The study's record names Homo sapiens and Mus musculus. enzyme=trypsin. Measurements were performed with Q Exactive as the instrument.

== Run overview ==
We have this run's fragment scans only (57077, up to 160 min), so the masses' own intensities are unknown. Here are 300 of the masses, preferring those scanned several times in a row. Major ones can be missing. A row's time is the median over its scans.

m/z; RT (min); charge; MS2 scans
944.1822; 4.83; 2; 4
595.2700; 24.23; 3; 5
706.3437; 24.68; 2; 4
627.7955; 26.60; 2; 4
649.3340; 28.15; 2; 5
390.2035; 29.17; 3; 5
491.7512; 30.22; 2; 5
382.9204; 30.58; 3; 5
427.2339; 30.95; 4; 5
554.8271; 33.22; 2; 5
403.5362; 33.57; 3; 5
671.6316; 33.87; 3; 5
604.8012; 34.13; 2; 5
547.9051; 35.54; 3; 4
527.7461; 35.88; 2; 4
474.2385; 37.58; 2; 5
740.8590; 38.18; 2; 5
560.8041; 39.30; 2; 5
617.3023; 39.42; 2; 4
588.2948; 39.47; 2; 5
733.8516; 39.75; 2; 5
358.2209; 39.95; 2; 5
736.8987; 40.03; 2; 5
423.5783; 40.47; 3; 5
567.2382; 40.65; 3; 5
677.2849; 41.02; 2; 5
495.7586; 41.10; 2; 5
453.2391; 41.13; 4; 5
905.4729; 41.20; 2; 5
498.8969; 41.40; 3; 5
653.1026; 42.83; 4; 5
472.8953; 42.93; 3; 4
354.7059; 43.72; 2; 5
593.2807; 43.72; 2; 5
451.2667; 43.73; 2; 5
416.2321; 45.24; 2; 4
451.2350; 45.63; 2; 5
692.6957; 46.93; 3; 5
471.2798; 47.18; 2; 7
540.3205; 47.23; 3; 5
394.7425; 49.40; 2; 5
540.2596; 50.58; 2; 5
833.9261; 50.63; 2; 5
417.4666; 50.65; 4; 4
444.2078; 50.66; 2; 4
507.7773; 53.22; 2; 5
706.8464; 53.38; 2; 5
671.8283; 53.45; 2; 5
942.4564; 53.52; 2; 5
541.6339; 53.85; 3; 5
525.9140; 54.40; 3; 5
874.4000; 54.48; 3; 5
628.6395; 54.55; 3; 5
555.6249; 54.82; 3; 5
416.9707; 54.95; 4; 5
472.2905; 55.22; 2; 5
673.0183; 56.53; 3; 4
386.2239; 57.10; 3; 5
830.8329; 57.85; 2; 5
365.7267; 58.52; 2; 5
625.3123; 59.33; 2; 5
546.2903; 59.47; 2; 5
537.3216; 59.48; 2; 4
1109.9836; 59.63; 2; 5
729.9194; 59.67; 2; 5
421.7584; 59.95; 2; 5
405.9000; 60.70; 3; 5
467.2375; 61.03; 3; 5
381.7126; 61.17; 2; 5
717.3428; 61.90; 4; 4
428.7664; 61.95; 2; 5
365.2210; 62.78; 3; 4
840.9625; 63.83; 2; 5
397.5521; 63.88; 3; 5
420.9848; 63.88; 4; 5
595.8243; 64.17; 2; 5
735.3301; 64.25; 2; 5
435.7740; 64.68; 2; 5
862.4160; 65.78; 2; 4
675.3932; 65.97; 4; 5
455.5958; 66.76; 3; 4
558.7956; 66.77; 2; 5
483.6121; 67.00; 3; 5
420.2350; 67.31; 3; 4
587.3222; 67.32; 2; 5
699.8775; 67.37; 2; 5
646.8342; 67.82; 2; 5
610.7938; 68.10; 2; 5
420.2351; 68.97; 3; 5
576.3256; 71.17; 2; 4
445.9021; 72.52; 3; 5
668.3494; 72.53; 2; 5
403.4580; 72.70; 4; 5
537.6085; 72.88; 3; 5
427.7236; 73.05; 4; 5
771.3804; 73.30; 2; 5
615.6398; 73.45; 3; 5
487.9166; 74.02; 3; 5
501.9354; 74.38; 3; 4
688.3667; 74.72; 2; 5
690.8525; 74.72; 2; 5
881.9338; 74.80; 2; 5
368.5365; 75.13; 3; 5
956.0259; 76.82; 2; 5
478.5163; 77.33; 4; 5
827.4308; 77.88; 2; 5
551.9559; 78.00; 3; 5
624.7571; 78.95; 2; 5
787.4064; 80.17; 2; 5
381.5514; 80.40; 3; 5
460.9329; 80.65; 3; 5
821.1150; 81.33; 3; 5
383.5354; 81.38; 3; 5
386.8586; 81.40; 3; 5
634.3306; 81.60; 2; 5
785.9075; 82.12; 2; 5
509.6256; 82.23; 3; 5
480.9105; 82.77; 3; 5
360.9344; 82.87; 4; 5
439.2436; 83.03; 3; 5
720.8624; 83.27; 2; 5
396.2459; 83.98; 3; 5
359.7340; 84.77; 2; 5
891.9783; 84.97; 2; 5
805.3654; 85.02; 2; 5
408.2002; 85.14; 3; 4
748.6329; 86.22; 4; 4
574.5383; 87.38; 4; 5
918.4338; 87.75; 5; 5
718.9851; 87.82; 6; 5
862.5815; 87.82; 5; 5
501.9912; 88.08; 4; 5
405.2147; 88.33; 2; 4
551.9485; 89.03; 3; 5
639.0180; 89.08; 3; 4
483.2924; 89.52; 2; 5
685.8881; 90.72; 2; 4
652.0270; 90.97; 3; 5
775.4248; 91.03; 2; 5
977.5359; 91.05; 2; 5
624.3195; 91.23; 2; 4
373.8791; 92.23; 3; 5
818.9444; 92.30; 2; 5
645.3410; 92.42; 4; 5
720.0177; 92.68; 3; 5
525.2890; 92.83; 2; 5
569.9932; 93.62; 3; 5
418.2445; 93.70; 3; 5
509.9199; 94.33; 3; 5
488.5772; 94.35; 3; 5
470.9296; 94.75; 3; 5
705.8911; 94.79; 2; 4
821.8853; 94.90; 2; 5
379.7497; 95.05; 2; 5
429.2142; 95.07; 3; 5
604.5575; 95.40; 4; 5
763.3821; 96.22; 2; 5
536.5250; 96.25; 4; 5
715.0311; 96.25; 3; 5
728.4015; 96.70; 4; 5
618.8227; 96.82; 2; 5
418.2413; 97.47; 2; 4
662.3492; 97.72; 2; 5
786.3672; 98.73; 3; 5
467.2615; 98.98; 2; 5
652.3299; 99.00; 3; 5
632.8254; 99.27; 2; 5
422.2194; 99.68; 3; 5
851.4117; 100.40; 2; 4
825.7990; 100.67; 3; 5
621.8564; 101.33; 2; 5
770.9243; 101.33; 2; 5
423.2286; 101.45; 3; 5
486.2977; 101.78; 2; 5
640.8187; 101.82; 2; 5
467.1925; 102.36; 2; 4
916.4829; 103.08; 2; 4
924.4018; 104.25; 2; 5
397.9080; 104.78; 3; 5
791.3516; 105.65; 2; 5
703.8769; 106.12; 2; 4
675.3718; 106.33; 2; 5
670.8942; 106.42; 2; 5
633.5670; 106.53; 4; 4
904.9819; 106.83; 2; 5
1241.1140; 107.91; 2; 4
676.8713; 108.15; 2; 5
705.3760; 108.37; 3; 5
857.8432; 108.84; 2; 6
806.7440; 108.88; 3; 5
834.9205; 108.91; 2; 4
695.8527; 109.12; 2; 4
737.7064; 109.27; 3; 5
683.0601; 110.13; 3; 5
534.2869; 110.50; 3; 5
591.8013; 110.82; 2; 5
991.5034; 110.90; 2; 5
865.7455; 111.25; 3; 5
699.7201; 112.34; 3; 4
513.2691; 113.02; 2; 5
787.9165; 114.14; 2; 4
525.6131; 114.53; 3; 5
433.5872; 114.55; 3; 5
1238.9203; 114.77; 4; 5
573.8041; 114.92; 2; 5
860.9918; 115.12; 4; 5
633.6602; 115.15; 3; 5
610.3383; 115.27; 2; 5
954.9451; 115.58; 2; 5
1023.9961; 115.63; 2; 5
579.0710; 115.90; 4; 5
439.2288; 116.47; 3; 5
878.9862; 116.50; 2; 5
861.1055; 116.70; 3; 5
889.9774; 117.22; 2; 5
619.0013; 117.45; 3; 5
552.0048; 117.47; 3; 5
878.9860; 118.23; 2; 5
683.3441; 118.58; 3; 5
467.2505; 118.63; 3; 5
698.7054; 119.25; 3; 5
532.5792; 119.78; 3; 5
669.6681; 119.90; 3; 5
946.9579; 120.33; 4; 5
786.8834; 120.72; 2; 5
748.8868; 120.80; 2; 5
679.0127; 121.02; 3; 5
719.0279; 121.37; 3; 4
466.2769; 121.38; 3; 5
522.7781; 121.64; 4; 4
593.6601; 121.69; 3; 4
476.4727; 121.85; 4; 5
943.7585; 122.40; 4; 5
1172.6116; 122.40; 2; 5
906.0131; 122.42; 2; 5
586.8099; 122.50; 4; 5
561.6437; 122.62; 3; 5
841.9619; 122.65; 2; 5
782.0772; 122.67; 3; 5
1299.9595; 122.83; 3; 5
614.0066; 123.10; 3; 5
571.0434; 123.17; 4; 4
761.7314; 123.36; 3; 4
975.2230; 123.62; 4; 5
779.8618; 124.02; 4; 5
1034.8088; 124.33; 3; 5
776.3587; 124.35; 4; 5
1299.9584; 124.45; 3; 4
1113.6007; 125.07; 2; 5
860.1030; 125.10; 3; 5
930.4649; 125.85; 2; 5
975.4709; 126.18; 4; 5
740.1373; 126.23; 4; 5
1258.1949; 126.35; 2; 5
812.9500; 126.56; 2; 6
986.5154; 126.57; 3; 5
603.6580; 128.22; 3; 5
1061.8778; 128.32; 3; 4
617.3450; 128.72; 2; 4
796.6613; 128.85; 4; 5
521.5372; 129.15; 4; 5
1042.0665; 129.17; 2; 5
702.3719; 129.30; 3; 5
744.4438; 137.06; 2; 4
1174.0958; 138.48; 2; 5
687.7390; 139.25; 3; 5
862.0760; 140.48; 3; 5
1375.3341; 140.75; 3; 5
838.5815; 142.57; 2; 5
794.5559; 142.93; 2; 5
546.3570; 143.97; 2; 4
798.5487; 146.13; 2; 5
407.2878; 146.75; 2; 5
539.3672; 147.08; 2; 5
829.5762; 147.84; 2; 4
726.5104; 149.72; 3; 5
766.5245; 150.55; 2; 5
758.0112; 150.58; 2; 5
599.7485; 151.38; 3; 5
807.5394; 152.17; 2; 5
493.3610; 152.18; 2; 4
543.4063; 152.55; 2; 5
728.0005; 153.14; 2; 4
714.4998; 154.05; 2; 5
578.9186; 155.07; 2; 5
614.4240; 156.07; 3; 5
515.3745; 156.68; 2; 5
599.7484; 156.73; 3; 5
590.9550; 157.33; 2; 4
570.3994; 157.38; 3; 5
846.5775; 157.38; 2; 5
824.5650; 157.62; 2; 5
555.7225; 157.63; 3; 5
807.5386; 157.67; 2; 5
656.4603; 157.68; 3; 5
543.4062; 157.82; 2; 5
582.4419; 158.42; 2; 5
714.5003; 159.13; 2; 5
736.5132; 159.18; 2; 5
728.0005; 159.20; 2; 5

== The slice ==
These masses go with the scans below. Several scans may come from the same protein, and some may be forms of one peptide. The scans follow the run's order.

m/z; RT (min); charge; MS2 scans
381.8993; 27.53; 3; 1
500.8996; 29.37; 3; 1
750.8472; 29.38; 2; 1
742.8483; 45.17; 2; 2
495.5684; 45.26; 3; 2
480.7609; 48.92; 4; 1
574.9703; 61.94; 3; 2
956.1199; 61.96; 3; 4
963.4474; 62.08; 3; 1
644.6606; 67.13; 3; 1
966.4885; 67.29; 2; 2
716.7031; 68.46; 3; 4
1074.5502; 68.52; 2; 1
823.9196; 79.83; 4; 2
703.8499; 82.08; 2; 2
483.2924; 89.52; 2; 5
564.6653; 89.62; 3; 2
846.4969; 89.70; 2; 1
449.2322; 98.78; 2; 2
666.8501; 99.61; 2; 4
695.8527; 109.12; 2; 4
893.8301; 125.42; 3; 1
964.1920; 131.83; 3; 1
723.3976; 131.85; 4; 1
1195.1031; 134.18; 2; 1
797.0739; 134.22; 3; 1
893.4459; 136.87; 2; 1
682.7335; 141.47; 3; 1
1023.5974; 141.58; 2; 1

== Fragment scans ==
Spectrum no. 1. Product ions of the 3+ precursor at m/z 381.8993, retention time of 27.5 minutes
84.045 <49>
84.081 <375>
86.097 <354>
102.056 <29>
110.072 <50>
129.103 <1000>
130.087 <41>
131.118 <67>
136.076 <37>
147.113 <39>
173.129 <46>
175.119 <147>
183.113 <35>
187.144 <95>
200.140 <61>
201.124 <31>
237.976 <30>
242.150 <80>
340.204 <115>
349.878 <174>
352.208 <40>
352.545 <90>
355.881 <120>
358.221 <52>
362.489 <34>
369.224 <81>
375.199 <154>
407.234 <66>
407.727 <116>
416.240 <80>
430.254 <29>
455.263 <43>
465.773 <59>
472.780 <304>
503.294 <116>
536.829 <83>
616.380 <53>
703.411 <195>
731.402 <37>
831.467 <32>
Interpreted peaks: 175.119 y1 +R, 375.199 y3 +AE, 503.294 y4 +K, 616.380 y5 +L, 703.411 y6 +S, 352.208 y6(2+), 831.467 y7 +Q, 416.240 y7(2+), 472.780 y8(2+) +L, 536.829 y9(2+) +K, 358.221 y9(3+), 200.140 b2 +AK, 407.234 y7-H2O(2+), 407.727 y7-NH3(2+), 183.113 b2-NH3, 84.045 E-H2O immonium, 84.081 K-NH3 immonium, 86.097 L/I immonium, 102.056 E immonium
Best match: AKLQSLKAER
Match confidence: 99%
From: Sperm-associated antigen 5 (SPAG5, Q96R06)

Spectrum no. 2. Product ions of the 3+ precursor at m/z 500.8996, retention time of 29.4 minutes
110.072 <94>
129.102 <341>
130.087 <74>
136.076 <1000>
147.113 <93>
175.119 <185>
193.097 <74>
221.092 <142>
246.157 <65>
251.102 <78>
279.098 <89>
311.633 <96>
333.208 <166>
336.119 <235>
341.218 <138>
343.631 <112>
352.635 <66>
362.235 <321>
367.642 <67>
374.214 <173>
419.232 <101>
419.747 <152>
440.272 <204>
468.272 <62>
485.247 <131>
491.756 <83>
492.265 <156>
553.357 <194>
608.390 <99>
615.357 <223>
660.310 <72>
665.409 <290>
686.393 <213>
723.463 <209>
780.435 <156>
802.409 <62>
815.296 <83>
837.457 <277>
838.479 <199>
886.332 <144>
Interpreted peaks: 175.119 y1 +R, 246.157 y2 +A, 374.214 y3 +Q, 615.357 y5 +LQ, 686.393 y6 +A, 815.296 b7, 886.332 b8 +A, 485.247 y4-NH3, 110.072 H immonium
Best match: ESHEM[+15.9949]GQALQQAR
Match confidence: 90%
From: Sperm-associated antigen 5 (SPAG5, Q96R06)

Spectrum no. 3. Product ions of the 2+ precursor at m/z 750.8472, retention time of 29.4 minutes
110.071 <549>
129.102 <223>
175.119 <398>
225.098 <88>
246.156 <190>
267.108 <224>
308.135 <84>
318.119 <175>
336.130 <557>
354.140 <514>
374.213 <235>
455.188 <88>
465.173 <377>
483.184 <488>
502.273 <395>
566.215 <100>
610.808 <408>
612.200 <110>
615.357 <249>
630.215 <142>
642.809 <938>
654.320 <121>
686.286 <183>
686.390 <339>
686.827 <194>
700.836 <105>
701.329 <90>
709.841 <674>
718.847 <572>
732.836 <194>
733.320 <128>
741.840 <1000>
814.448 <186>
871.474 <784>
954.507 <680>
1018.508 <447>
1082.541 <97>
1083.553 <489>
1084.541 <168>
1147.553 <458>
Same neutral mass as scan 2, in a different charge state and at about the same time. Recurring here: that scan's y1, y2, y3, y5 and y6.
Interpreted peaks: 175.119 y1 +R, 246.156 y2 +A, 374.213 y3 +Q, 502.273 y4 +Q, 615.357 y5 +L, 686.390 y6 +A, 814.448 y7 +Q, 871.474 y8 +G, 1018.508 y9 +M[+15.9949], 1147.553 y10 +E, 642.809 y11(2+) +H, 354.140 b3 +ESH, 483.184 b4 +E, 630.215 b5 +M[+15.9949], 954.507 y9-CH4SO, 1083.553 y10-CH4SO, 610.808 y11-CH4SO(2+), 336.130 b3-H2O, 465.173 b4-H2O, 455.188 a4, 718.847 precursor-CH4SO(2+), 741.840 precursor-H2O(2+), 225.098 SH internal, 267.108 HE internal, 110.071 H immonium
Best match: ESHEM[+15.9949]GQALQQAR
Match confidence: 99%
From: Sperm-associated antigen 5 (SPAG5, Q96R06)

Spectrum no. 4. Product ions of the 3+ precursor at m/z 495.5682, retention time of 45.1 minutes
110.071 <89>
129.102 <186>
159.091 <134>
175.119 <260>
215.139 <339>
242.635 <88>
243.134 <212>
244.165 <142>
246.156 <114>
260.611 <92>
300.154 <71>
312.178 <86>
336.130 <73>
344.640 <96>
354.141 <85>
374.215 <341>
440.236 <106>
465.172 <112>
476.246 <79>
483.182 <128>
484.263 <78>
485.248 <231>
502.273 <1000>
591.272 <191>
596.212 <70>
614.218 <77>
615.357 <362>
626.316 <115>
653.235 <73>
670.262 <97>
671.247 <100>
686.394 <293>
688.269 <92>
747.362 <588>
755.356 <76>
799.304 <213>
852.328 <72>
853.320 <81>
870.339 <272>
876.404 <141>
Compared with scan 2, the neutral mass is about 15.99 Da lighter. Shared peaks include that scan's y1, y2, y3, y5 and y6. Moved by the same mass: scan 2's b7 to 799.304, b8 to 870.339.
Interpreted peaks: 175.119 y1 +R, 246.156 y2 +A, 374.215 y3 +Q, 502.273 y4 +Q, 615.357 y5 +L, 686.394 y6 +A, 354.141 b3 +ESH, 483.182 b4 +E, 614.218 b5 +M, 671.247 b6 +G, 336.130 b6(2+), 799.304 b7 +Q, 870.339 b8 +A, 484.263 y4-H2O, 485.248 y4-NH3, 465.172 b4-H2O, 596.212 b5-H2O, 653.235 b6-H2O, 852.328 b8-H2O, 853.320 b8-NH3, 110.071 H immonium
Best match: ESHEMGQALQQAR
Match confidence: 99%
From: Sperm-associated antigen 5 (SPAG5, Q96R06)

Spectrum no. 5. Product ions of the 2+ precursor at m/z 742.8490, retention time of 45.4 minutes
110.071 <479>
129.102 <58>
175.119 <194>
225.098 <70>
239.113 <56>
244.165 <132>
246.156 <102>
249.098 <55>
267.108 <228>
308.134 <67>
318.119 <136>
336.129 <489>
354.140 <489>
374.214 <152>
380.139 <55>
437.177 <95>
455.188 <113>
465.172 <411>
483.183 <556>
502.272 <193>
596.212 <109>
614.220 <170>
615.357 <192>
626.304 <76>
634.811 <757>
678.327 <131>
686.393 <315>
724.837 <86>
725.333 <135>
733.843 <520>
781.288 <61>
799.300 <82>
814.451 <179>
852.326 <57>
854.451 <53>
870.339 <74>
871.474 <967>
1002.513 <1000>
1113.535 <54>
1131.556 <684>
The same neutral mass as scan 4, at another charge and at about the same time. Recurring here: scan 4's b7, b8, y1, y2, y3, y4, y5 and y6.
Interpreted peaks: 175.119 y1 +R, 246.156 y2 +A, 374.214 y3 +Q, 502.272 y4 +Q, 615.357 y5 +L, 686.393 y6 +A, 814.451 y7 +Q, 871.474 y8 +G, 1002.513 y9 +M, 1131.556 y10 +E, 634.811 y11(2+) +H, 678.327 y12(2+) +S, 354.140 b3 +ESH, 483.183 b4 +E, 614.220 b5 +M, 336.129 b6(2+) +G, 799.300 b7 +Q, 870.339 b8 +A, 854.451 y8-NH3, 1113.535 y10-H2O, 465.172 b4-H2O, 596.212 b5-H2O, 781.288 b7-H2O, 852.326 b8-H2O, 455.188 a4, 733.843 precursor-H2O(2+), 225.098 SH internal, 239.113 HE-CO internal, 249.098 HE-H2O internal, 267.108 HE internal, 110.071 H immonium
Best match: ESHEMGQALQQAR
Match confidence: 99%
From: Sperm-associated antigen 5 (SPAG5, Q96R06)

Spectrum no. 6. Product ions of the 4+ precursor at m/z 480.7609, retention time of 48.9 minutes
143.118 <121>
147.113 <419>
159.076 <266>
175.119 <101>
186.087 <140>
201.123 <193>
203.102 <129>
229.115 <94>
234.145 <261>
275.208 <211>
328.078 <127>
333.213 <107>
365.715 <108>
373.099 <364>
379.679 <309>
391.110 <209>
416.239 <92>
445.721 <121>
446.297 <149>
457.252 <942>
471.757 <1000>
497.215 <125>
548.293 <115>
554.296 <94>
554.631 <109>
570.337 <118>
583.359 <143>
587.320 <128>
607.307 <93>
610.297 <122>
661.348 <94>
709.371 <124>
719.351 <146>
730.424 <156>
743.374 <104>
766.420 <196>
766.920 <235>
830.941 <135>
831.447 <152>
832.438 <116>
Interpreted peaks: 147.113 y1 +K, 234.145 y2 +S, 333.213 y3 +V, 446.297 y4 +L, 583.359 y5 +H, 730.424 y6 +F, 365.715 y6(2+)
Best match: DPPSNPVAASPRFHLVSK selected as M+1
Match confidence: 90%
From: Zinc finger protein 280C (ZNF280C, Q8ND82)

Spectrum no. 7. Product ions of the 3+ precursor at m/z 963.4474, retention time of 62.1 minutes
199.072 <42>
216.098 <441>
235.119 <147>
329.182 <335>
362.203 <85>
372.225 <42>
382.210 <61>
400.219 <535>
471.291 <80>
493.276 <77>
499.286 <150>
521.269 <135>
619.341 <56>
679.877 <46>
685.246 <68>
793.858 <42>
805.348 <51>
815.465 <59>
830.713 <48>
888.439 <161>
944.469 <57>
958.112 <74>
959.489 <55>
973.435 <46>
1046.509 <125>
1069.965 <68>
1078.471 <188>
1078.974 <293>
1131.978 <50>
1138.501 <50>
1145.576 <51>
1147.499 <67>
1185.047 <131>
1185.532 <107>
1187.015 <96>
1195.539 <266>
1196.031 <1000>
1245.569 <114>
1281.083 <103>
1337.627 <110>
Interpreted peaks: 362.203 y3 +TNK, 619.341 y6 +SGI, 1078.471 y20(2+), 216.098 b2 +SQ, 329.182 b3 +L, 400.219 b4 +A, 499.286 b5 +V, 959.489 b9, 1069.965 y20-NH3(2+), 1187.015 y22-NH3(2+), 199.072 b2-NH3, 382.210 b4-H2O, 372.225 a4, 471.291 a5, 235.119 PH internal, 1078.974 y20(2+) isotope
Best match: SQLAVPHPETQDSSTQTDTSHSGITNK + a sodium ion in place of a proton (+21.982 Da) (site open)
Match confidence: 40%
Competing matches: another sequence or form, 60%
From: Sperm-associated antigen 5 (SPAG5, Q96R06), if the peptide is right

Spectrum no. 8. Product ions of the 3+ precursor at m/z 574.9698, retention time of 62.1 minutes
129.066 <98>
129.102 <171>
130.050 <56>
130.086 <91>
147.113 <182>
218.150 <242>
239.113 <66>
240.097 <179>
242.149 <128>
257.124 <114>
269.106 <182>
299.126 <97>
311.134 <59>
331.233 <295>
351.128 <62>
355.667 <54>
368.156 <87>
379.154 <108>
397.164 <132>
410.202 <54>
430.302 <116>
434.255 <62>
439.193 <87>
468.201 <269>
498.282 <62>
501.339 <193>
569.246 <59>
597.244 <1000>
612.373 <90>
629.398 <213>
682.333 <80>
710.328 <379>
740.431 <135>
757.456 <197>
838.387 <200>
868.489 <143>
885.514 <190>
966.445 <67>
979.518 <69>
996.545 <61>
Interpreted peaks: 147.113 y1 +K, 218.150 y2 +A, 331.233 y3 +L, 430.302 y4 +V, 501.339 y5 +A, 629.398 y6 +Q, 757.456 y7 +Q, 885.514 y8 +Q, 269.106 b2 +HM, 397.164 b3 +Q, 468.201 b4 +A, 597.244 b5 +E, 299.126 b5(2+), 710.328 b6 +L, 355.667 b6(2+), 838.387 b7 +Q, 966.445 b8 +Q, 129.102 y1-H2O, 130.086 y1-NH3, 612.373 y6-NH3, 740.431 y7-NH3, 868.489 y8-NH3, 996.545 y9-NH3, 379.154 b3-H2O, 569.246 a5, 682.333 a6, 242.149 LQ internal, 257.124 QQ internal
Best match: HMQAELQQQQAVLAK
Match confidence: 99%
From: Sperm-associated antigen 5 (SPAG5, Q96R06)

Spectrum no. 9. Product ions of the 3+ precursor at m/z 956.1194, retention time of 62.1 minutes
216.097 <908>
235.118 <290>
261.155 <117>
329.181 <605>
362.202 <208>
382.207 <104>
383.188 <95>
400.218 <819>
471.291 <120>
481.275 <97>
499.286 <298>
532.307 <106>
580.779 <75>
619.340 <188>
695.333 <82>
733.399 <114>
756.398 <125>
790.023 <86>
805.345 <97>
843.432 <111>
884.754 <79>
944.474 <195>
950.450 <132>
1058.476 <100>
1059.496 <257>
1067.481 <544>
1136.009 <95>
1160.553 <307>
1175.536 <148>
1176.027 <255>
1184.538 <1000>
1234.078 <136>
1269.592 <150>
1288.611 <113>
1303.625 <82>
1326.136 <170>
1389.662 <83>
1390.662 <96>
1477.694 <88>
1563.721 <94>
Interpreted peaks: 261.155 y2 +NK, 362.202 y3 +T, 532.307 y5 +GI, 619.340 y6 +S, 756.398 y7 +H, 843.432 y8 +S, 944.474 y9 +T, 1059.496 y10 +D, 1160.553 y11 +T, 580.779 y11(2+), 1288.611 y12 +Q, 1389.662 y13 +T, 695.333 y13(2+), 1563.721 y15 +SS, 1067.481 y20(2+), 1136.009 y21(2+) +H, 1184.538 y22(2+) +P, 1234.078 y23(2+) +V, 1269.592 y24(2+) +A, 1326.136 y25(2+) +L, 216.097 b2 +SQ, 329.181 b3 +L, 400.218 b4 +A, 499.286 b5 +V, 733.399 b7 +PH, 1303.625 b12, 1390.662 b13 +S, 1477.694 b14 +S, 1058.476 y20-H2O(2+), 1175.536 y22-H2O(2+), 1176.027 y22-NH3(2+), 382.207 b4-H2O, 383.188 b4-NH3, 481.275 b5-H2O, 471.291 a5, 950.450 precursor-NH3(3+), 235.118 PH internal
Best match: SQLAVPHPETQDSSTQTDTSHSGITNK
Match confidence: 99%
From: Sperm-associated antigen 5 (SPAG5, Q96R06)

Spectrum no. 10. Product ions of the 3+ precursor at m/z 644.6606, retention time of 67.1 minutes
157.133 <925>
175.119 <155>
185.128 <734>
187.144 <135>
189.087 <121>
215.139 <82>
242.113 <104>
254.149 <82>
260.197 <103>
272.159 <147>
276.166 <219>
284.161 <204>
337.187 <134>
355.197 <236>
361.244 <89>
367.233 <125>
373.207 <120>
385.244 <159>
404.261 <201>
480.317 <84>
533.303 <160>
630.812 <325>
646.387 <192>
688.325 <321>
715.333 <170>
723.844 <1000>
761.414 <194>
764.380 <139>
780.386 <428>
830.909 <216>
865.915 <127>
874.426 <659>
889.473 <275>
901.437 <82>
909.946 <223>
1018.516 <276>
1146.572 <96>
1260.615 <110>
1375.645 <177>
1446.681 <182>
Interpreted peaks: 175.119 y1 +R, 276.166 y2 +T, 404.261 y3 +K, 533.303 y4 +E, 646.387 y5 +L, 761.414 y6 +D, 889.473 y7 +Q, 1018.516 y8 +E, 1146.572 y9 +Q, 1260.615 y10 +N, 630.812 y10(2+), 1375.645 y11 +D, 688.325 y11(2+), 1446.681 y12 +A, 723.844 y12(2+), 780.386 y13(2+) +I, 830.909 y14(2+) +T, 874.426 y15(2+) +S, 909.946 y16(2+) +A, 185.128 b2 +LA, 272.159 b3 +S, 373.207 b4 +T, 715.333 y12-NH3(2+), 865.915 y15-NH3(2+), 901.437 y16-NH3(2+), 254.149 b3-H2O, 355.197 b4-H2O, 157.133 a2, 187.144 TI-CO internal, 189.087 ST internal, 215.139 TI internal
Best match: LASTIADNQEQDLEKTR
Match confidence: 99%
From: Sperm-associated antigen 5 (SPAG5, Q96R06)

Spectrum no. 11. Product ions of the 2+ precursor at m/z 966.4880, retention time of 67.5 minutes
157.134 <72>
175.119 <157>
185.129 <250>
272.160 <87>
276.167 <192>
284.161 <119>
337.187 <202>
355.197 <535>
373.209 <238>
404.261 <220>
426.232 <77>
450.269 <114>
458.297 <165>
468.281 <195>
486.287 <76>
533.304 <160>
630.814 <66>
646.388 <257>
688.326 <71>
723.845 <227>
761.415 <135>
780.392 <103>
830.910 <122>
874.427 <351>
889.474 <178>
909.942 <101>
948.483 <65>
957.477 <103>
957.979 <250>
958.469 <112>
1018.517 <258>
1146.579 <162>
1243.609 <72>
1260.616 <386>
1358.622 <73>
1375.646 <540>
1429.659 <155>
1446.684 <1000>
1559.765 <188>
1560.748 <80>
Same neutral mass as scan 10, in a different charge state and at about the same time. Recurring here: scan 10's y11, y11(2+), y12, y12(2+), y13(2+), y14(2+), y15(2+) and y16(2+).
Interpreted peaks: 175.119 y1 +R, 276.167 y2 +T, 404.261 y3 +K, 533.304 y4 +E, 646.388 y5 +L, 761.415 y6 +D, 889.474 y7 +Q, 1018.517 y8 +E, 1146.579 y9 +Q, 1260.616 y10 +N, 630.814 y10(2+), 1375.646 y11 +D, 688.326 y11(2+), 1446.684 y12 +A, 723.845 y12(2+), 1559.765 y13 +I, 780.392 y13(2+), 830.910 y14(2+) +T, 874.427 y15(2+) +S, 909.942 y16(2+) +A, 185.129 b2 +LA, 272.160 b3 +S, 373.209 b4 +T, 486.287 b5 +I, 1358.622 y11-NH3, 1429.659 y12-NH3, 355.197 b4-H2O, 468.281 b5-H2O, 157.134 a2, 458.297 a5, 957.477 precursor-H2O(2+), 957.979 precursor-NH3(2+)
Best match: LASTIADNQEQDLEKTR
Match confidence: 99%
From: Sperm-associated antigen 5 (SPAG5, Q96R06)

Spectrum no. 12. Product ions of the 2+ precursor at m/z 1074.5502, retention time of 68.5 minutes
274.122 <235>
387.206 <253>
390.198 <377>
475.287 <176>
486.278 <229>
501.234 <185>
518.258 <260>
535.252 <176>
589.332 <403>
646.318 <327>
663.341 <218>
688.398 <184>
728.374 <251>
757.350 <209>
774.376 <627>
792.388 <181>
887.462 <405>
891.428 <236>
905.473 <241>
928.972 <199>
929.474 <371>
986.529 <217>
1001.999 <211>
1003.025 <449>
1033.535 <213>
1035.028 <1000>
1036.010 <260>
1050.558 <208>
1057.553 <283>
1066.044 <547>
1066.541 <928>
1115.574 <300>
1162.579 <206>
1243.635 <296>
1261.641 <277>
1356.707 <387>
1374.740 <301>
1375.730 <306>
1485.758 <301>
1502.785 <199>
Interpreted peaks: 390.198 y3 +NEK, 518.258 y4 +Q, 646.318 y5 +Q, 774.376 y6 +Q, 887.462 y7 +I, 986.529 y8 +V, 1115.574 y9 +E, 1243.635 y10 +Q, 1356.707 y11 +L, 1485.758 y12 +E, 928.972 y15(2+) +NEK, 535.252 b4, 663.341 b5 +K, 792.388 b6 +E, 905.473 b7 +L, 1033.535 b8 +Q, 1162.579 b9 +E, 1261.641 b10 +V, 1374.740 b11 +I, 1502.785 b12 +Q, 501.234 y4-NH3, 757.350 y6-NH3, 1066.044 precursor-NH3(2+), 929.474 y15(2+) isotope, 1066.541 precursor-NH3(2+) isotope
Best match: YKNEKELQEVIQQQNEK
Match confidence: 99%
From: Sperm-associated antigen 5 (SPAG5, Q96R06)

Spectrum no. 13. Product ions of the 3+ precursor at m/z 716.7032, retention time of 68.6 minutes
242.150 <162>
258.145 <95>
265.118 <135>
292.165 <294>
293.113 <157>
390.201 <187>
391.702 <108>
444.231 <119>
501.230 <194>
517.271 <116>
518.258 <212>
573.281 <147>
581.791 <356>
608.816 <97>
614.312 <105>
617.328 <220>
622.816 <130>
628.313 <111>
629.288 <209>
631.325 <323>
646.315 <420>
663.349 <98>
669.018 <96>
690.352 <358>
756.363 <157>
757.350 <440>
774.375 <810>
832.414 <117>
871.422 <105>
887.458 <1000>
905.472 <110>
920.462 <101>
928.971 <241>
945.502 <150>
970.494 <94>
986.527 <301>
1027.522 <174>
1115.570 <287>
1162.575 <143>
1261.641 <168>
The same neutral mass as scan 12, at another charge and at about the same time. Recurring here: that scan's y3, y4, y5, y6, y7, y8, y9 and y15(2+).
Interpreted peaks: 390.201 y3 +NEK, 518.258 y4 +Q, 646.315 y5 +Q, 774.375 y6 +Q, 887.458 y7 +I, 444.231 y7(2+), 986.527 y8 +V, 1115.570 y9 +E, 928.971 y15(2+), 292.165 b2 +YK, 663.349 b5 +NEK, 905.472 b7 +EL, 517.271 b8(2+) +Q, 1162.575 b9 +E, 581.791 b9(2+), 1261.641 b10 +V, 631.325 b10(2+), 258.145 y2-H2O, 501.230 y4-NH3, 629.288 y5-NH3, 756.363 y6-H2O, 757.350 y6-NH3, 920.462 y15-NH3(2+), 573.281 b9-NH3(2+), 622.816 b10-NH3(2+), 242.150 LQ internal
Best match: YKNEKELQEVIQQQNEK
Match confidence: 99%
From: Sperm-associated antigen 5 (SPAG5, Q96R06)

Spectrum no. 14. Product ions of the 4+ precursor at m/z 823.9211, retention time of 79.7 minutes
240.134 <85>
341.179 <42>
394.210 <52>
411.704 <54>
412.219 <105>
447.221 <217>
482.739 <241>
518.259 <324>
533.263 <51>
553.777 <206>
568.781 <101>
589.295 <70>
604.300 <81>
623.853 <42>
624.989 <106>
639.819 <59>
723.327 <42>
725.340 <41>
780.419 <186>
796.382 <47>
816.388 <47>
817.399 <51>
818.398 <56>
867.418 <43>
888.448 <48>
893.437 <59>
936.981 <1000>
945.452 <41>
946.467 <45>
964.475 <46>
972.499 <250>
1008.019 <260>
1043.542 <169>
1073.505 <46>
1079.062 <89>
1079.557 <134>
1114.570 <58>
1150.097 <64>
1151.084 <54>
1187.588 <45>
Interpreted peaks: 623.853 y11(2+), 780.419 y14(2+) +PSE, 888.448 y16(2+) +SE, 936.981 y17(2+) +P, 624.989 y17(3+), 972.499 y18(2+) +A, 1008.019 y19(2+) +A, 1043.542 y20(2+) +A, 1079.062 y21(2+) +A, 1114.570 y22(2+) +A, 1150.097 y23(2+) +A, 341.179 b4, 412.219 b5 +A, 394.210 b5-H2O, 240.134 APA internal, 1079.557 y21(2+) isotope
Best match: TAPAAPAEDAVAAAAAAPSEPSEPSRPSPQPKPR
Match confidence: 90%
From: Pleckstrin homology-like domain family A member 2 (PHLDA2, Q53GA4)

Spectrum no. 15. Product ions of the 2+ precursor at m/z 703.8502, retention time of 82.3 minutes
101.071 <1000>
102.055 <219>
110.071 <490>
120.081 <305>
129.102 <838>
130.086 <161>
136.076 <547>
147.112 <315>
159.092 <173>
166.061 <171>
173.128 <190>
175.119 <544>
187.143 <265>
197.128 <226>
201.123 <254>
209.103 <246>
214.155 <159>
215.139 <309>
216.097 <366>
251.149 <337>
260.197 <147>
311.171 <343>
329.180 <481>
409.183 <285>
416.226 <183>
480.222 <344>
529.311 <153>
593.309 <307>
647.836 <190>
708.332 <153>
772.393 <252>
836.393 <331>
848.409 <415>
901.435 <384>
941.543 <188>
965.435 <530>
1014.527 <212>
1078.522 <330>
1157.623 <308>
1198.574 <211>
Interpreted peaks: 175.119 y1 +R, 409.183 y3 +SM[+15.9949], 480.222 y4 +A, 593.309 y5 +L, 708.332 y6 +D, 836.393 y7 +Q, 965.435 y8 +E, 1078.522 y9 +L, 201.123 b2 +IS, 329.180 b3 +Q, 416.226 y4-CH4SO, 529.311 y5-CH4SO, 772.393 y7-CH4SO, 901.435 y8-CH4SO, 1014.527 y9-CH4SO, 311.171 b3-H2O, 173.128 a2, 101.071 Q immonium, 102.055 E immonium
Best match: ISQLEQDLASM[+15.9949]R
Match confidence: 99%
From: Sperm-associated antigen 5 (SPAG5, Q96R06)

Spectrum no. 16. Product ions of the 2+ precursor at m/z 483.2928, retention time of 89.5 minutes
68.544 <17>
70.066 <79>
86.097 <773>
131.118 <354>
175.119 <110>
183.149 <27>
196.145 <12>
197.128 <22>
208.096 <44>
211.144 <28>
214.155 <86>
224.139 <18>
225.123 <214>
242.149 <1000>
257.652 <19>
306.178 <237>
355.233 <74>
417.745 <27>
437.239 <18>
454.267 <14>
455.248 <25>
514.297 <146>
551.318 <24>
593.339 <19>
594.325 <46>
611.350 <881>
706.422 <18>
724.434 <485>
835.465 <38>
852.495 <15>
Interpreted peaks: no assignments
Best match: no reliable match

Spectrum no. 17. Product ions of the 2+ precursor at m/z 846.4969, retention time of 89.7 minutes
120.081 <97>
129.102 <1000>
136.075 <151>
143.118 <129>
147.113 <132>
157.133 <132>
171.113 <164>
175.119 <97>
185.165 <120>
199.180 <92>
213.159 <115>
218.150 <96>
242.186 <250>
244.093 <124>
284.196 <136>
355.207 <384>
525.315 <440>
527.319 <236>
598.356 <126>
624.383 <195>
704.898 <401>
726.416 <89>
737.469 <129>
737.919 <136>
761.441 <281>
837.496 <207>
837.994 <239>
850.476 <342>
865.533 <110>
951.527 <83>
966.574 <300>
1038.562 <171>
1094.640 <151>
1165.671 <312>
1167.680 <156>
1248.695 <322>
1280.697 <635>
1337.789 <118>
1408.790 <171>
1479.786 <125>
Interpreted peaks: 147.113 y1 +K, 218.150 y2 +A, 355.207 y3 +H, 525.315 y5 +GL, 624.383 y6 +V, 737.469 y7 +L, 865.533 y8 +Q, 966.574 y9 +T, 1094.640 y10 +Q, 1165.671 y11 +A, 1280.697 y12 +D, 1408.790 y13 +K, 704.898 y13(2+), 761.441 y14(2+) +L, 171.113 b2 +GL, 284.196 b3 +L, 527.319 b5 +KD, 598.356 b6 +A, 726.416 b7 +Q, 1167.680 b11, 1337.789 b13 +GL, 737.919 b14(2+) +H, 129.102 y1-H2O, 143.118 a2, 837.496 precursor-H2O(2+), 185.165 LV-CO internal, 213.159 LV internal, 242.186 LK internal, 837.994 precursor-H2O(2+) isotope
Best match: GLLKDAQTQLVGLHAK
Match confidence: 99%
From: Sperm-associated antigen 5 (SPAG5, Q96R06)

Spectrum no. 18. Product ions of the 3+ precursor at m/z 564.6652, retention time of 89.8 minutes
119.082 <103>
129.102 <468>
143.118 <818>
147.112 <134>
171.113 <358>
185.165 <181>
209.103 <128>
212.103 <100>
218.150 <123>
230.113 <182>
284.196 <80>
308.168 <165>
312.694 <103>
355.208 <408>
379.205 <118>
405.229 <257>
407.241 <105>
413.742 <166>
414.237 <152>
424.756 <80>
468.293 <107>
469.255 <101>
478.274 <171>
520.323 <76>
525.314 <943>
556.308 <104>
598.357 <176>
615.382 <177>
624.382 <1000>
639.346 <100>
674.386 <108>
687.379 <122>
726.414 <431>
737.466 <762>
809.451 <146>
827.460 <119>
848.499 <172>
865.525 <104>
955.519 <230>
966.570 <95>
The same neutral mass as scan 17, at another charge and at about the same time. The peaks in common include scan 17's y1, y2, y3, y5, y6, y7, y8 and y9.
Interpreted peaks: 147.112 y1 +K, 218.150 y2 +A, 355.208 y3 +H, 468.293 y4 +L, 525.314 y5 +G, 624.382 y6 +V, 312.694 y6(2+), 737.466 y7 +L, 865.525 y8 +Q, 966.570 y9 +T, 171.113 b2 +GL, 284.196 b3 +L, 598.357 b6 +KDA, 726.414 b7 +Q, 827.460 b8 +T, 414.237 b8(2+), 955.519 b9 +Q, 129.102 y1-H2O, 848.499 y8-NH3, 424.756 y8-NH3(2+), 809.451 b8-H2O, 405.229 b8-H2O(2+), 469.255 b9-H2O(2+), 143.118 a2, 209.103 HA internal, 212.103 QT-H2O internal, 230.113 QT internal, 407.241 VGLH internal
Best match: GLLKDAQTQLVGLHAK
Match confidence: 99%
From: Sperm-associated antigen 5 (SPAG5, Q96R06)

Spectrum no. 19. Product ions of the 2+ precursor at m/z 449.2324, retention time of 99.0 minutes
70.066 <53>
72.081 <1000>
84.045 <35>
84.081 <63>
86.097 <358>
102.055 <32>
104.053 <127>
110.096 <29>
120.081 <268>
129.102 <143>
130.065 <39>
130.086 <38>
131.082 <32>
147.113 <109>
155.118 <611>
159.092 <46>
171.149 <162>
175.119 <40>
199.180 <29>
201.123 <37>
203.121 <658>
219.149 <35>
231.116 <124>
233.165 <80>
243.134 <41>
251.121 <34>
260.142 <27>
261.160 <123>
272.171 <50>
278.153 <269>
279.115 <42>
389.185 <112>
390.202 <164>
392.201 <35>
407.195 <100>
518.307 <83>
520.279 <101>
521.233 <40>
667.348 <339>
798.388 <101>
Interpreted peaks: 147.113 y1 +K, 278.153 y2 +M, 407.195 y3 +E, 520.279 y4 +L, 667.348 y5 +F, 798.388 y6 +M, 231.116 b2 +VM, 129.102 y1-H2O, 130.086 y1-NH3, 260.142 y2-H2O, 389.185 y3-H2O, 203.121 a2, 233.165 FL-CO internal, 243.134 LE internal, 251.121 MF-CO internal, 261.160 FL internal, 279.115 MF internal, 390.202 FLE internal, 392.201 MFL internal, 72.081 V immonium, 84.045 E-H2O immonium, 84.081 K-NH3 immonium, 86.097 L/I immonium, 102.055 E immonium, 104.053 M immonium, 120.081 F immonium
Best match: VMFLEMK
Match confidence: 99%
From: Sperm-associated antigen 5 (SPAG5, Q96R06)

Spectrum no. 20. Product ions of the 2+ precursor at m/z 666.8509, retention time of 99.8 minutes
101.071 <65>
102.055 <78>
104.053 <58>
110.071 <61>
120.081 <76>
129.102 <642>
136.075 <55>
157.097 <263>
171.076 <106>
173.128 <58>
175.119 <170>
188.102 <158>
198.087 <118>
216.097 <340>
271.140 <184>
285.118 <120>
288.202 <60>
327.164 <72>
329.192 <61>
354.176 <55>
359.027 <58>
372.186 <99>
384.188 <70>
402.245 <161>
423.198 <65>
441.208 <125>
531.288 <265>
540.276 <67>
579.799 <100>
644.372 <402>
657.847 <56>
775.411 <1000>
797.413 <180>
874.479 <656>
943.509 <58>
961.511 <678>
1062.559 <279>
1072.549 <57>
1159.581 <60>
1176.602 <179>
Interpreted peaks: 175.119 y1 +R, 288.202 y2 +L, 402.245 y3 +N, 531.288 y4 +E, 644.372 y5 +L, 775.411 y6 +M, 874.479 y7 +V, 961.511 y8 +S, 1062.559 y9 +T, 1176.602 y10 +N, 157.097 b2 +GV, 271.140 b3 +N, 372.186 b4 +T, 943.509 y8-H2O, 1159.581 y10-NH3, 579.799 y10-H2O(2+), 354.176 b4-H2O, 441.208 b5-H2O, 540.276 b6-H2O, 129.102 a2, 657.847 precursor-H2O(2+), 188.102 NT-CO internal, 198.087 NT-H2O internal, 216.097 NT internal, 102.055 E immonium, 104.053 M immonium
Best match: GVNTSVMLENLR
Match confidence: 99%
From: Sperm-associated antigen 5 (SPAG5, Q96R06)

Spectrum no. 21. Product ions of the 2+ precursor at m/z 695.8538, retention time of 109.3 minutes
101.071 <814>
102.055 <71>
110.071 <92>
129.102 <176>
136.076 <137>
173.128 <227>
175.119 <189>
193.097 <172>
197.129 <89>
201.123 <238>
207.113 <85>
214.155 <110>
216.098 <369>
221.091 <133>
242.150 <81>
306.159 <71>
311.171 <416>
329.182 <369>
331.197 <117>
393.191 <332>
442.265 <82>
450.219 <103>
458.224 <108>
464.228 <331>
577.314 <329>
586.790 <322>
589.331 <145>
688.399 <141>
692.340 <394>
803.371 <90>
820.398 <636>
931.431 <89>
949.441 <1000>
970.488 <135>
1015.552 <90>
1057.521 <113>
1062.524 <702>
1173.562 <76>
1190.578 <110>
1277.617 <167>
Compared with scan 15, this peptide measures about 15.99 Da lighter. The peaks in common include scan 15's b2, b3 and y1. Shifted by that mass: scan 15's y3 to 393.191, y4 to 464.228, y5 to 577.314, y6 to 692.340, y7 to 820.398.
Interpreted peaks: 175.119 y1 +R, 306.159 y2 +M, 393.191 y3 +S, 464.228 y4 +A, 577.314 y5 +L, 692.340 y6 +D, 820.398 y7 +Q, 949.441 y8 +E, 1062.524 y9 +L, 1190.578 y10 +Q, 1277.617 y11 +S, 201.123 b2 +IS, 329.182 b3 +Q, 442.265 b4 +L, 803.371 y7-NH3, 931.431 y8-H2O, 1173.562 y10-NH3, 586.790 y10-H2O(2+), 311.171 b3-H2O, 173.128 a2, 214.155 QL-CO internal, 216.098 SQ internal, 242.150 QL internal, 458.224 SQLE internal, 101.071 Q immonium, 102.055 E immonium
Best match: ISQLEQDLASMR
Match confidence: 99%
From: Sperm-associated antigen 5 (SPAG5, Q96R06)

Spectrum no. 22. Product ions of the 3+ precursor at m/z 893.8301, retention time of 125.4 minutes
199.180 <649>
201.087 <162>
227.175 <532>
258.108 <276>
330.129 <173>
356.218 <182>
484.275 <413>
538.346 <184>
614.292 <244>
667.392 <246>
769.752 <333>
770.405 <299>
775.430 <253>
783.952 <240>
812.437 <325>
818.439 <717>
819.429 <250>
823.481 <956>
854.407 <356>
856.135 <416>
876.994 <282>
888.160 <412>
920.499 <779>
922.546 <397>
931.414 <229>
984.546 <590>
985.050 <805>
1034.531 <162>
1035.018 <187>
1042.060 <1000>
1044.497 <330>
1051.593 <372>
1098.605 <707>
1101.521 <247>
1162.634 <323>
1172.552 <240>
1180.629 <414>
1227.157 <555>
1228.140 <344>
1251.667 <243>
Interpreted peaks: 783.952 y13(2+), 920.499 y16(2+) +SGE, 1042.060 y18(2+) +DK, 1098.605 y19(2+) +I, 1162.634 y20(2+) +Q, 1227.157 y21(2+) +E, 818.439 y21(3+), 856.135 y22(3+) +L, 227.175 b2 +IL, 356.218 b3 +E, 484.275 b4 +Q, 984.546 b9, 199.180 a2, 888.160 precursor-NH3(3+), 258.108 EQ internal
Best match: ILEQIDKSGELISLREEVTHLTR
Match confidence: 90%
From: Sperm-associated antigen 5 (SPAG5, Q96R06)
Probably mixed in: TFEHVTSEIGAEEAEEVGVEHLLR/3 at m/z 894.44, with 538.346 y4, 614.292 b5, 667.392 y5, 823.481 y7, 922.546 y8, 931.414 b8, 1044.497 b9, 1051.593 y9, 1101.521 b10, 1172.552 b11, 1180.629 y10, 1251.667 y11

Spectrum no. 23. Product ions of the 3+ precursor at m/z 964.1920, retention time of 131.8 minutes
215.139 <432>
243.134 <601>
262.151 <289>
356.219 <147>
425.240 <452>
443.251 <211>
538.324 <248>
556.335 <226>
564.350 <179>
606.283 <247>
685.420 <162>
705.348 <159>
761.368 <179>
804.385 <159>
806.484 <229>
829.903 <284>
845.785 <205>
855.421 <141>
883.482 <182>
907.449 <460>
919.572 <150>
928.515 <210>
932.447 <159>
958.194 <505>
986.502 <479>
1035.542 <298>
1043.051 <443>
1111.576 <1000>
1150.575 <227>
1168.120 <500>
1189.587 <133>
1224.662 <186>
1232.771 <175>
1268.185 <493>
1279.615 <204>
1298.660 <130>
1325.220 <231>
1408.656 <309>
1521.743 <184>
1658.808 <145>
Interpreted peaks: 262.151 y2 +SR, 606.283 y5 +SQE, 705.348 y6 +V, 907.449 y8 +TT, 1035.542 y9 +K, 1150.575 y10 +D, 1279.615 y11 +E, 1408.656 y12 +E, 1521.743 y13 +L, 761.368 y13(2+), 1658.808 y14 +H, 829.903 y14(2+), 986.502 y17(2+) +SLL, 1043.051 y18(2+) +L, 1111.576 y19(2+) +H, 1168.120 y20(2+) +L, 1224.662 y21(2+) +L, 1268.185 y22(2+) +S, 845.785 y22(3+), 883.482 y23(3+) +I, 243.134 b2 +EL, 356.219 b3 +I, 443.251 b4 +S, 556.335 b5 +L, 806.484 b7 +LH, 919.572 b8 +L, 1232.771 b11 +SLL, 685.420 b12(2+) +H, 928.515 b16(2+), 425.240 b4-H2O, 538.324 b5-H2O, 215.139 a2, 958.194 precursor-H2O(3+)
Best match: ELISLLHLSLLHLEEDKTTVSQESR
Match confidence: 99%
From: Sperm-associated antigen 5 (SPAG5, Q96R06)

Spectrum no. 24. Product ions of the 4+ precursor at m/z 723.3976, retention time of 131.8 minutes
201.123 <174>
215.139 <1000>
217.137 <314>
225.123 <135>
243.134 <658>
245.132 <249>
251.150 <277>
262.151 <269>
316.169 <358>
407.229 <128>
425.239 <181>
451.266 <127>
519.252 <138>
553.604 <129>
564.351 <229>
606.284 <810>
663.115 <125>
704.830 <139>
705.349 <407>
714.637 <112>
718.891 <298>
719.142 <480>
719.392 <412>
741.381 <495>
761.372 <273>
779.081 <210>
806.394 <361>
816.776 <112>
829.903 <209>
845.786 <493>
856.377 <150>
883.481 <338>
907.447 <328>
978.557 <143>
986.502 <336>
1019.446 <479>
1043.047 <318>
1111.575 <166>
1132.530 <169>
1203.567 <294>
Same neutral mass as scan 23, at another charge and at about the same time. Recurring here: scan 23's y8, y13(2+), y14(2+), y17(2+), y18(2+), y19(2+), y22(3+) and y23(3+).
Interpreted peaks: 262.151 y2 +SR, 519.252 y4 +QE, 606.284 y5 +S, 705.349 y6 +V, 806.394 y7 +T, 907.447 y8 +T, 704.830 y12(2+), 761.372 y13(2+) +L, 829.903 y14(2+) +H, 553.604 y14(3+), 986.502 y17(2+) +SLL, 1043.047 y18(2+) +L, 1111.575 y19(2+) +H, 741.381 y19(3+), 779.081 y20(3+) +L, 816.776 y21(3+) +L, 845.786 y22(3+) +S, 883.481 y23(3+) +I, 243.134 b2 +EL, 225.123 b2-H2O, 425.239 b4-H2O, 215.139 a2, 718.891 precursor-H2O(4+), 719.142 precursor-NH3(4+), 201.123 IS internal, 251.150 LH internal, 451.266 SLLH internal, 719.392 precursor-NH3(4+) isotope
Best match: ELISLLHLSLLHLEEDKTTVSQESR
Match confidence: 90%
From: Sperm-associated antigen 5 (SPAG5, Q96R06)

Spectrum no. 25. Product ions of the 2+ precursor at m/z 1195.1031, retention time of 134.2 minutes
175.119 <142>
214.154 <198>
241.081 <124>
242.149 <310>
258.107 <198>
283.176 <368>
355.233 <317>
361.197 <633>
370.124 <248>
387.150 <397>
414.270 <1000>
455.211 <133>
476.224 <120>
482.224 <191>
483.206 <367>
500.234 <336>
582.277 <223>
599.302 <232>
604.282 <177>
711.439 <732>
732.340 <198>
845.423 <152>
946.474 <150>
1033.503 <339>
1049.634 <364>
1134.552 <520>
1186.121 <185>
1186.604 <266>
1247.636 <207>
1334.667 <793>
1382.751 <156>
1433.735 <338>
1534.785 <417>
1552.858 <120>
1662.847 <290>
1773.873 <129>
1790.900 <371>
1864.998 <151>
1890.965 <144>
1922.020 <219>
Interpreted peaks: 175.119 y1 +R, 361.197 y2 +W, 476.224 y3 +D, 604.282 y4 +Q, 732.340 y5 +Q, 845.423 y6 +L, 946.474 y7 +T, 1033.503 y8 +S, 1134.552 y9 +T, 1247.636 y10 +L, 1334.667 y11 +S, 1433.735 y12 +V, 1534.785 y13 +T, 1662.847 y14 +Q, 1790.900 y15 +Q, 258.107 b2 +QE, 387.150 b3 +E, 500.234 b4 +L, 599.302 b5 +V, 1773.873 y15-NH3, 241.081 b2-NH3, 370.124 b3-NH3, 482.224 b4-H2O, 483.206 b4-NH3, 582.277 b5-NH3
Best match: QEELVQQTVSLTSTLQQDWR
Match confidence: 99%
From: Sperm-associated antigen 5 (SPAG5, Q96R06)
Probably mixed in: QILLGPNTGLSGGMPGALPSLPGKI/2 at m/z 1194.67, with 242.149 b2, 355.233 b3, 414.270 y4, 711.439 y7, 1049.634 y11

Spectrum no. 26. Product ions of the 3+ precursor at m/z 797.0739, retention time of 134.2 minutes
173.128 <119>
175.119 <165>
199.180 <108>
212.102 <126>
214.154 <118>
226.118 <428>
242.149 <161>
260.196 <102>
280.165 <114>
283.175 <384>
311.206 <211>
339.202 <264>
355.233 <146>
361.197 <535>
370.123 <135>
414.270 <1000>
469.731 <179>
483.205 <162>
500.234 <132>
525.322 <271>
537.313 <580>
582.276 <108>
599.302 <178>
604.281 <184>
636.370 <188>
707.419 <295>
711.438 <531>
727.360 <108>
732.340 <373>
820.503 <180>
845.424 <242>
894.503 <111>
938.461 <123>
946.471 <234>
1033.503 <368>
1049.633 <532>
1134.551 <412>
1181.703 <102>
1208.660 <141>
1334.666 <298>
Same neutral mass as scan 25, at another charge and at about the same time. Recurring here: that scan's y2, y4, y5, y6, y7, y8, y9 and y11.
Interpreted peaks: 175.119 y1 +R, 361.197 y2 +W, 604.281 y4 +QD, 732.340 y5 +Q, 845.424 y6 +L, 946.471 y7 +T, 1033.503 y8 +S, 1134.551 y9 +T, 1334.666 y11 +SL, 500.234 b4, 599.302 b5 +V, 727.360 b6 +Q, 370.123 b3-NH3, 483.205 b4-NH3, 582.276 b5-NH3, 938.461 b8-H2O
Best match: QEELVQQTVSLTSTLQQDWR
Match confidence: 99%
From: Sperm-associated antigen 5 (SPAG5, Q96R06)
Probably mixed in: QILLGPNTGLSGGMPGALPSLPGKI/3 at m/z 796.78, with 242.149 b2, 260.196 y2, 355.233 b3, 414.270 y4, 711.438 y7, 894.503 b9, 1049.633 y11, 1208.660 b13

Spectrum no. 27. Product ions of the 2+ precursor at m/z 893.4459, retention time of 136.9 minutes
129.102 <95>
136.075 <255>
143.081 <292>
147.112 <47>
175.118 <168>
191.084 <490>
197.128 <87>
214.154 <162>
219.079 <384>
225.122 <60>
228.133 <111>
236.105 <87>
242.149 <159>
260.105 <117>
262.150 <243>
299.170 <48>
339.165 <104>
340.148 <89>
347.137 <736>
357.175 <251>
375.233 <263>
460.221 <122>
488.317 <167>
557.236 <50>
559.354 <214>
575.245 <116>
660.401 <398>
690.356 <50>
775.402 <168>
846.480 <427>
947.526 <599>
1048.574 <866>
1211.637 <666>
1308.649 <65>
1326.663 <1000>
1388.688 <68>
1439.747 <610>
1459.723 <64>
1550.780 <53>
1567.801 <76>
Interpreted peaks: 175.118 y1 +R, 262.150 y2 +S, 375.233 y3 +L, 488.317 y4 +L, 559.354 y5 +A, 660.401 y6 +T, 846.480 y7 +W, 947.526 y8 +T, 1048.574 y9 +T, 1211.637 y10 +Y, 1326.663 y11 +D, 1439.747 y12 +L, 1567.801 y13 +Q, 219.079 b2 +SM, 347.137 b3 +Q, 460.221 b4 +L, 575.245 b5 +D, 1308.649 y11-H2O, 1550.780 y13-NH3, 775.402 y13-H2O(2+), 557.236 b5-H2O, 191.084 a2, 214.154 QL-CO internal, 242.149 QL internal, 260.105 MQ internal, 357.175 QLD internal, 136.075 Y immonium
Best match: SMQLDYTTWTALLSR
Match confidence: 99%
From: Sperm-associated antigen 5 (SPAG5, Q96R06)

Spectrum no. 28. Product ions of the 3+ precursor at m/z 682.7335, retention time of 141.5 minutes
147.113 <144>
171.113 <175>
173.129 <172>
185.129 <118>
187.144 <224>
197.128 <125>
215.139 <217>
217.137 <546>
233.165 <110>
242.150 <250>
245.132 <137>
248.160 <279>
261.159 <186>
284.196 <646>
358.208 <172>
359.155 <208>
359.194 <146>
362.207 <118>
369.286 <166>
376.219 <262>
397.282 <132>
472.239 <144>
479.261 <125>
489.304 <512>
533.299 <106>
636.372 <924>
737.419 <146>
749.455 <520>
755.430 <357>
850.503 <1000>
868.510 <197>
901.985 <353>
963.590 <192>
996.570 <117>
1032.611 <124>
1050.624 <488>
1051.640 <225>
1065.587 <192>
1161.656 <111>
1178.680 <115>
Interpreted peaks: 147.113 y1 +K, 248.160 y2 +T, 376.219 y3 +Q, 489.304 y4 +L, 636.372 y5 +F, 749.455 y6 +L, 850.503 y7 +T, 963.590 y8 +L, 1050.624 y9 +S, 1178.680 y10 +Q, 171.113 b2 +LG, 284.196 b3 +L, 397.282 b4 +L, 755.430 b7 +TEQ, 868.510 b8 +L, 996.570 b9 +Q, 358.208 y3-H2O, 359.194 y3-NH3, 1032.611 y9-H2O, 1161.656 y10-NH3, 737.419 b7-H2O, 1065.587 b10-H2O, 369.286 a4, 187.144 LT-CO internal, 197.128 LT-H2O internal, 215.139 LT internal, 233.165 LF-CO internal, 242.150 QL internal, 261.159 LF internal, 359.155 TEQ internal, 362.207 TLF internal, 472.239 LTEQ internal
Best match: LGLLTEQLQSLTLFLQTK
Match confidence: 99%
From: Sperm-associated antigen 5 (SPAG5, Q96R06)

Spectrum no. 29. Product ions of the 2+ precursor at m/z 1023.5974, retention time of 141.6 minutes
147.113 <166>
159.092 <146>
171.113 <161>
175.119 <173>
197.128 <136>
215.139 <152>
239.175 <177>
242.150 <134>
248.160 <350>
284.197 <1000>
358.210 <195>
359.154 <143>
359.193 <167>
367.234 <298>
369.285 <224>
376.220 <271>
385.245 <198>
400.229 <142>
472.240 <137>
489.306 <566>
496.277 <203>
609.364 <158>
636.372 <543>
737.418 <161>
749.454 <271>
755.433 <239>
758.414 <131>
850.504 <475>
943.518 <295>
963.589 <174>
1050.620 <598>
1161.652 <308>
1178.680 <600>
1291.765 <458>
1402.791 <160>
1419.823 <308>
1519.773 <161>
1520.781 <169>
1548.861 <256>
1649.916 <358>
The same neutral mass as scan 28, in a different charge state and at about the same time. The peaks in common include scan 28's y3, y4, y5, y6, y7, y8, y9 and y10.
Interpreted peaks: 147.113 y1 +K, 248.160 y2 +T, 376.220 y3 +Q, 489.306 y4 +L, 636.372 y5 +F, 749.454 y6 +L, 850.504 y7 +T, 963.589 y8 +L, 1050.620 y9 +S, 1178.680 y10 +Q, 1291.765 y11 +L, 1419.823 y12 +Q, 1548.861 y13 +E, 1649.916 y14 +T, 171.113 b2 +LG, 284.197 b3 +L, 755.433 b7, 358.210 y3-H2O, 359.193 y3-NH3, 1161.652 y10-NH3, 1402.791 y12-NH3, 609.364 b6-H2O, 737.418 b7-H2O, 197.128 LT-H2O internal, 215.139 LT internal, 242.150 QL internal, 359.154 TEQ internal, 385.245 GLLT internal, 472.240 LTEQ internal
Best match: LGLLTEQLQSLTLFLQTK
Match confidence: 99%
From: Sperm-associated antigen 5 (SPAG5, Q96R06)

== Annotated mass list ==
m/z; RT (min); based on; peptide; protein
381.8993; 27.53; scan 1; AKLQSLKAER; SPAG5
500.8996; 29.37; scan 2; ESHEM[+15.9949]GQALQQAR; SPAG5
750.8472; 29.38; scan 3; ESHEM[+15.9949]GQALQQAR; SPAG5
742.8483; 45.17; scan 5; ESHEMGQALQQAR; SPAG5
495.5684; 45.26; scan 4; ESHEMGQALQQAR; SPAG5
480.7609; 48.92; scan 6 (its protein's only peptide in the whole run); DPPSNPVAASPRFHLVSK selected as M+1; ZNF280C (rests on one peptide)
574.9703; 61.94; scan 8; HMQAELQQQQAVLAK; SPAG5
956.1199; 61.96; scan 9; SQLAVPHPETQDSSTQTDTSHSGITNK; SPAG5
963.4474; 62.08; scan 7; SQLAVPHPETQDSSTQTDTSHSGITNK plus a sodium ion in place of a proton (+21.982 Da), site not determined (only a guess); SPAG5, if the peptide is right
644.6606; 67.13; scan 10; LASTIADNQEQDLEKTR; SPAG5
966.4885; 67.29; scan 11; LASTIADNQEQDLEKTR; SPAG5
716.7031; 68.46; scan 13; YKNEKELQEVIQQQNEK; SPAG5
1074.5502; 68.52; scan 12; YKNEKELQEVIQQQNEK; SPAG5
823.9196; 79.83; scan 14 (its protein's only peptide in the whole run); TAPAAPAEDAVAAAAAAPSEPSEPSRPSPQPKPR; PHLDA2 (rests on one peptide)
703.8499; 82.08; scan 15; ISQLEQDLASM[+15.9949]R; SPAG5
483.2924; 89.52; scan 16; unknown; -
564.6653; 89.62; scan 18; GLLKDAQTQLVGLHAK; SPAG5
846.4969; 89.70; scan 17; GLLKDAQTQLVGLHAK; SPAG5
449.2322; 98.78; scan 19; VMFLEMK; SPAG5
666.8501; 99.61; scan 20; GVNTSVMLENLR; SPAG5
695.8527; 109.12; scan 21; ISQLEQDLASMR; SPAG5
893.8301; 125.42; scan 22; ILEQIDKSGELISLREEVTHLTR; SPAG5
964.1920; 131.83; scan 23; ELISLLHLSLLHLEEDKTTVSQESR; SPAG5
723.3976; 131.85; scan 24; ELISLLHLSLLHLEEDKTTVSQESR; SPAG5
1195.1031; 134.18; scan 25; QEELVQQTVSLTSTLQQDWR; SPAG5
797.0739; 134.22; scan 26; QEELVQQTVSLTSTLQQDWR; SPAG5
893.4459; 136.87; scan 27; SMQLDYTTWTALLSR; SPAG5
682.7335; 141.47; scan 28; LGLLTEQLQSLTLFLQTK; SPAG5
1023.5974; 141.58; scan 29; LGLLTEQLQSLTLFLQTK; SPAG5

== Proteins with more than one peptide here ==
- Scans 1, 2, 3, 4, 5, 8, 9, 10, 11, 12, 13, 15, 17, 18, 19, 20, 21, 22, 23, 24, 25, 26, 27, 28 and 29: 15 peptides of Sperm-associated antigen 5 (SPAG5, Q96R06). These scans cover residues 349-360, 457-483, 489-501, 513-537, 555-564, 596-607, 611-661, 780-794, 852-868, 874-891, 1038-1077 and 1124-1130 of its 1193 residues. Scan 7 may belong here too.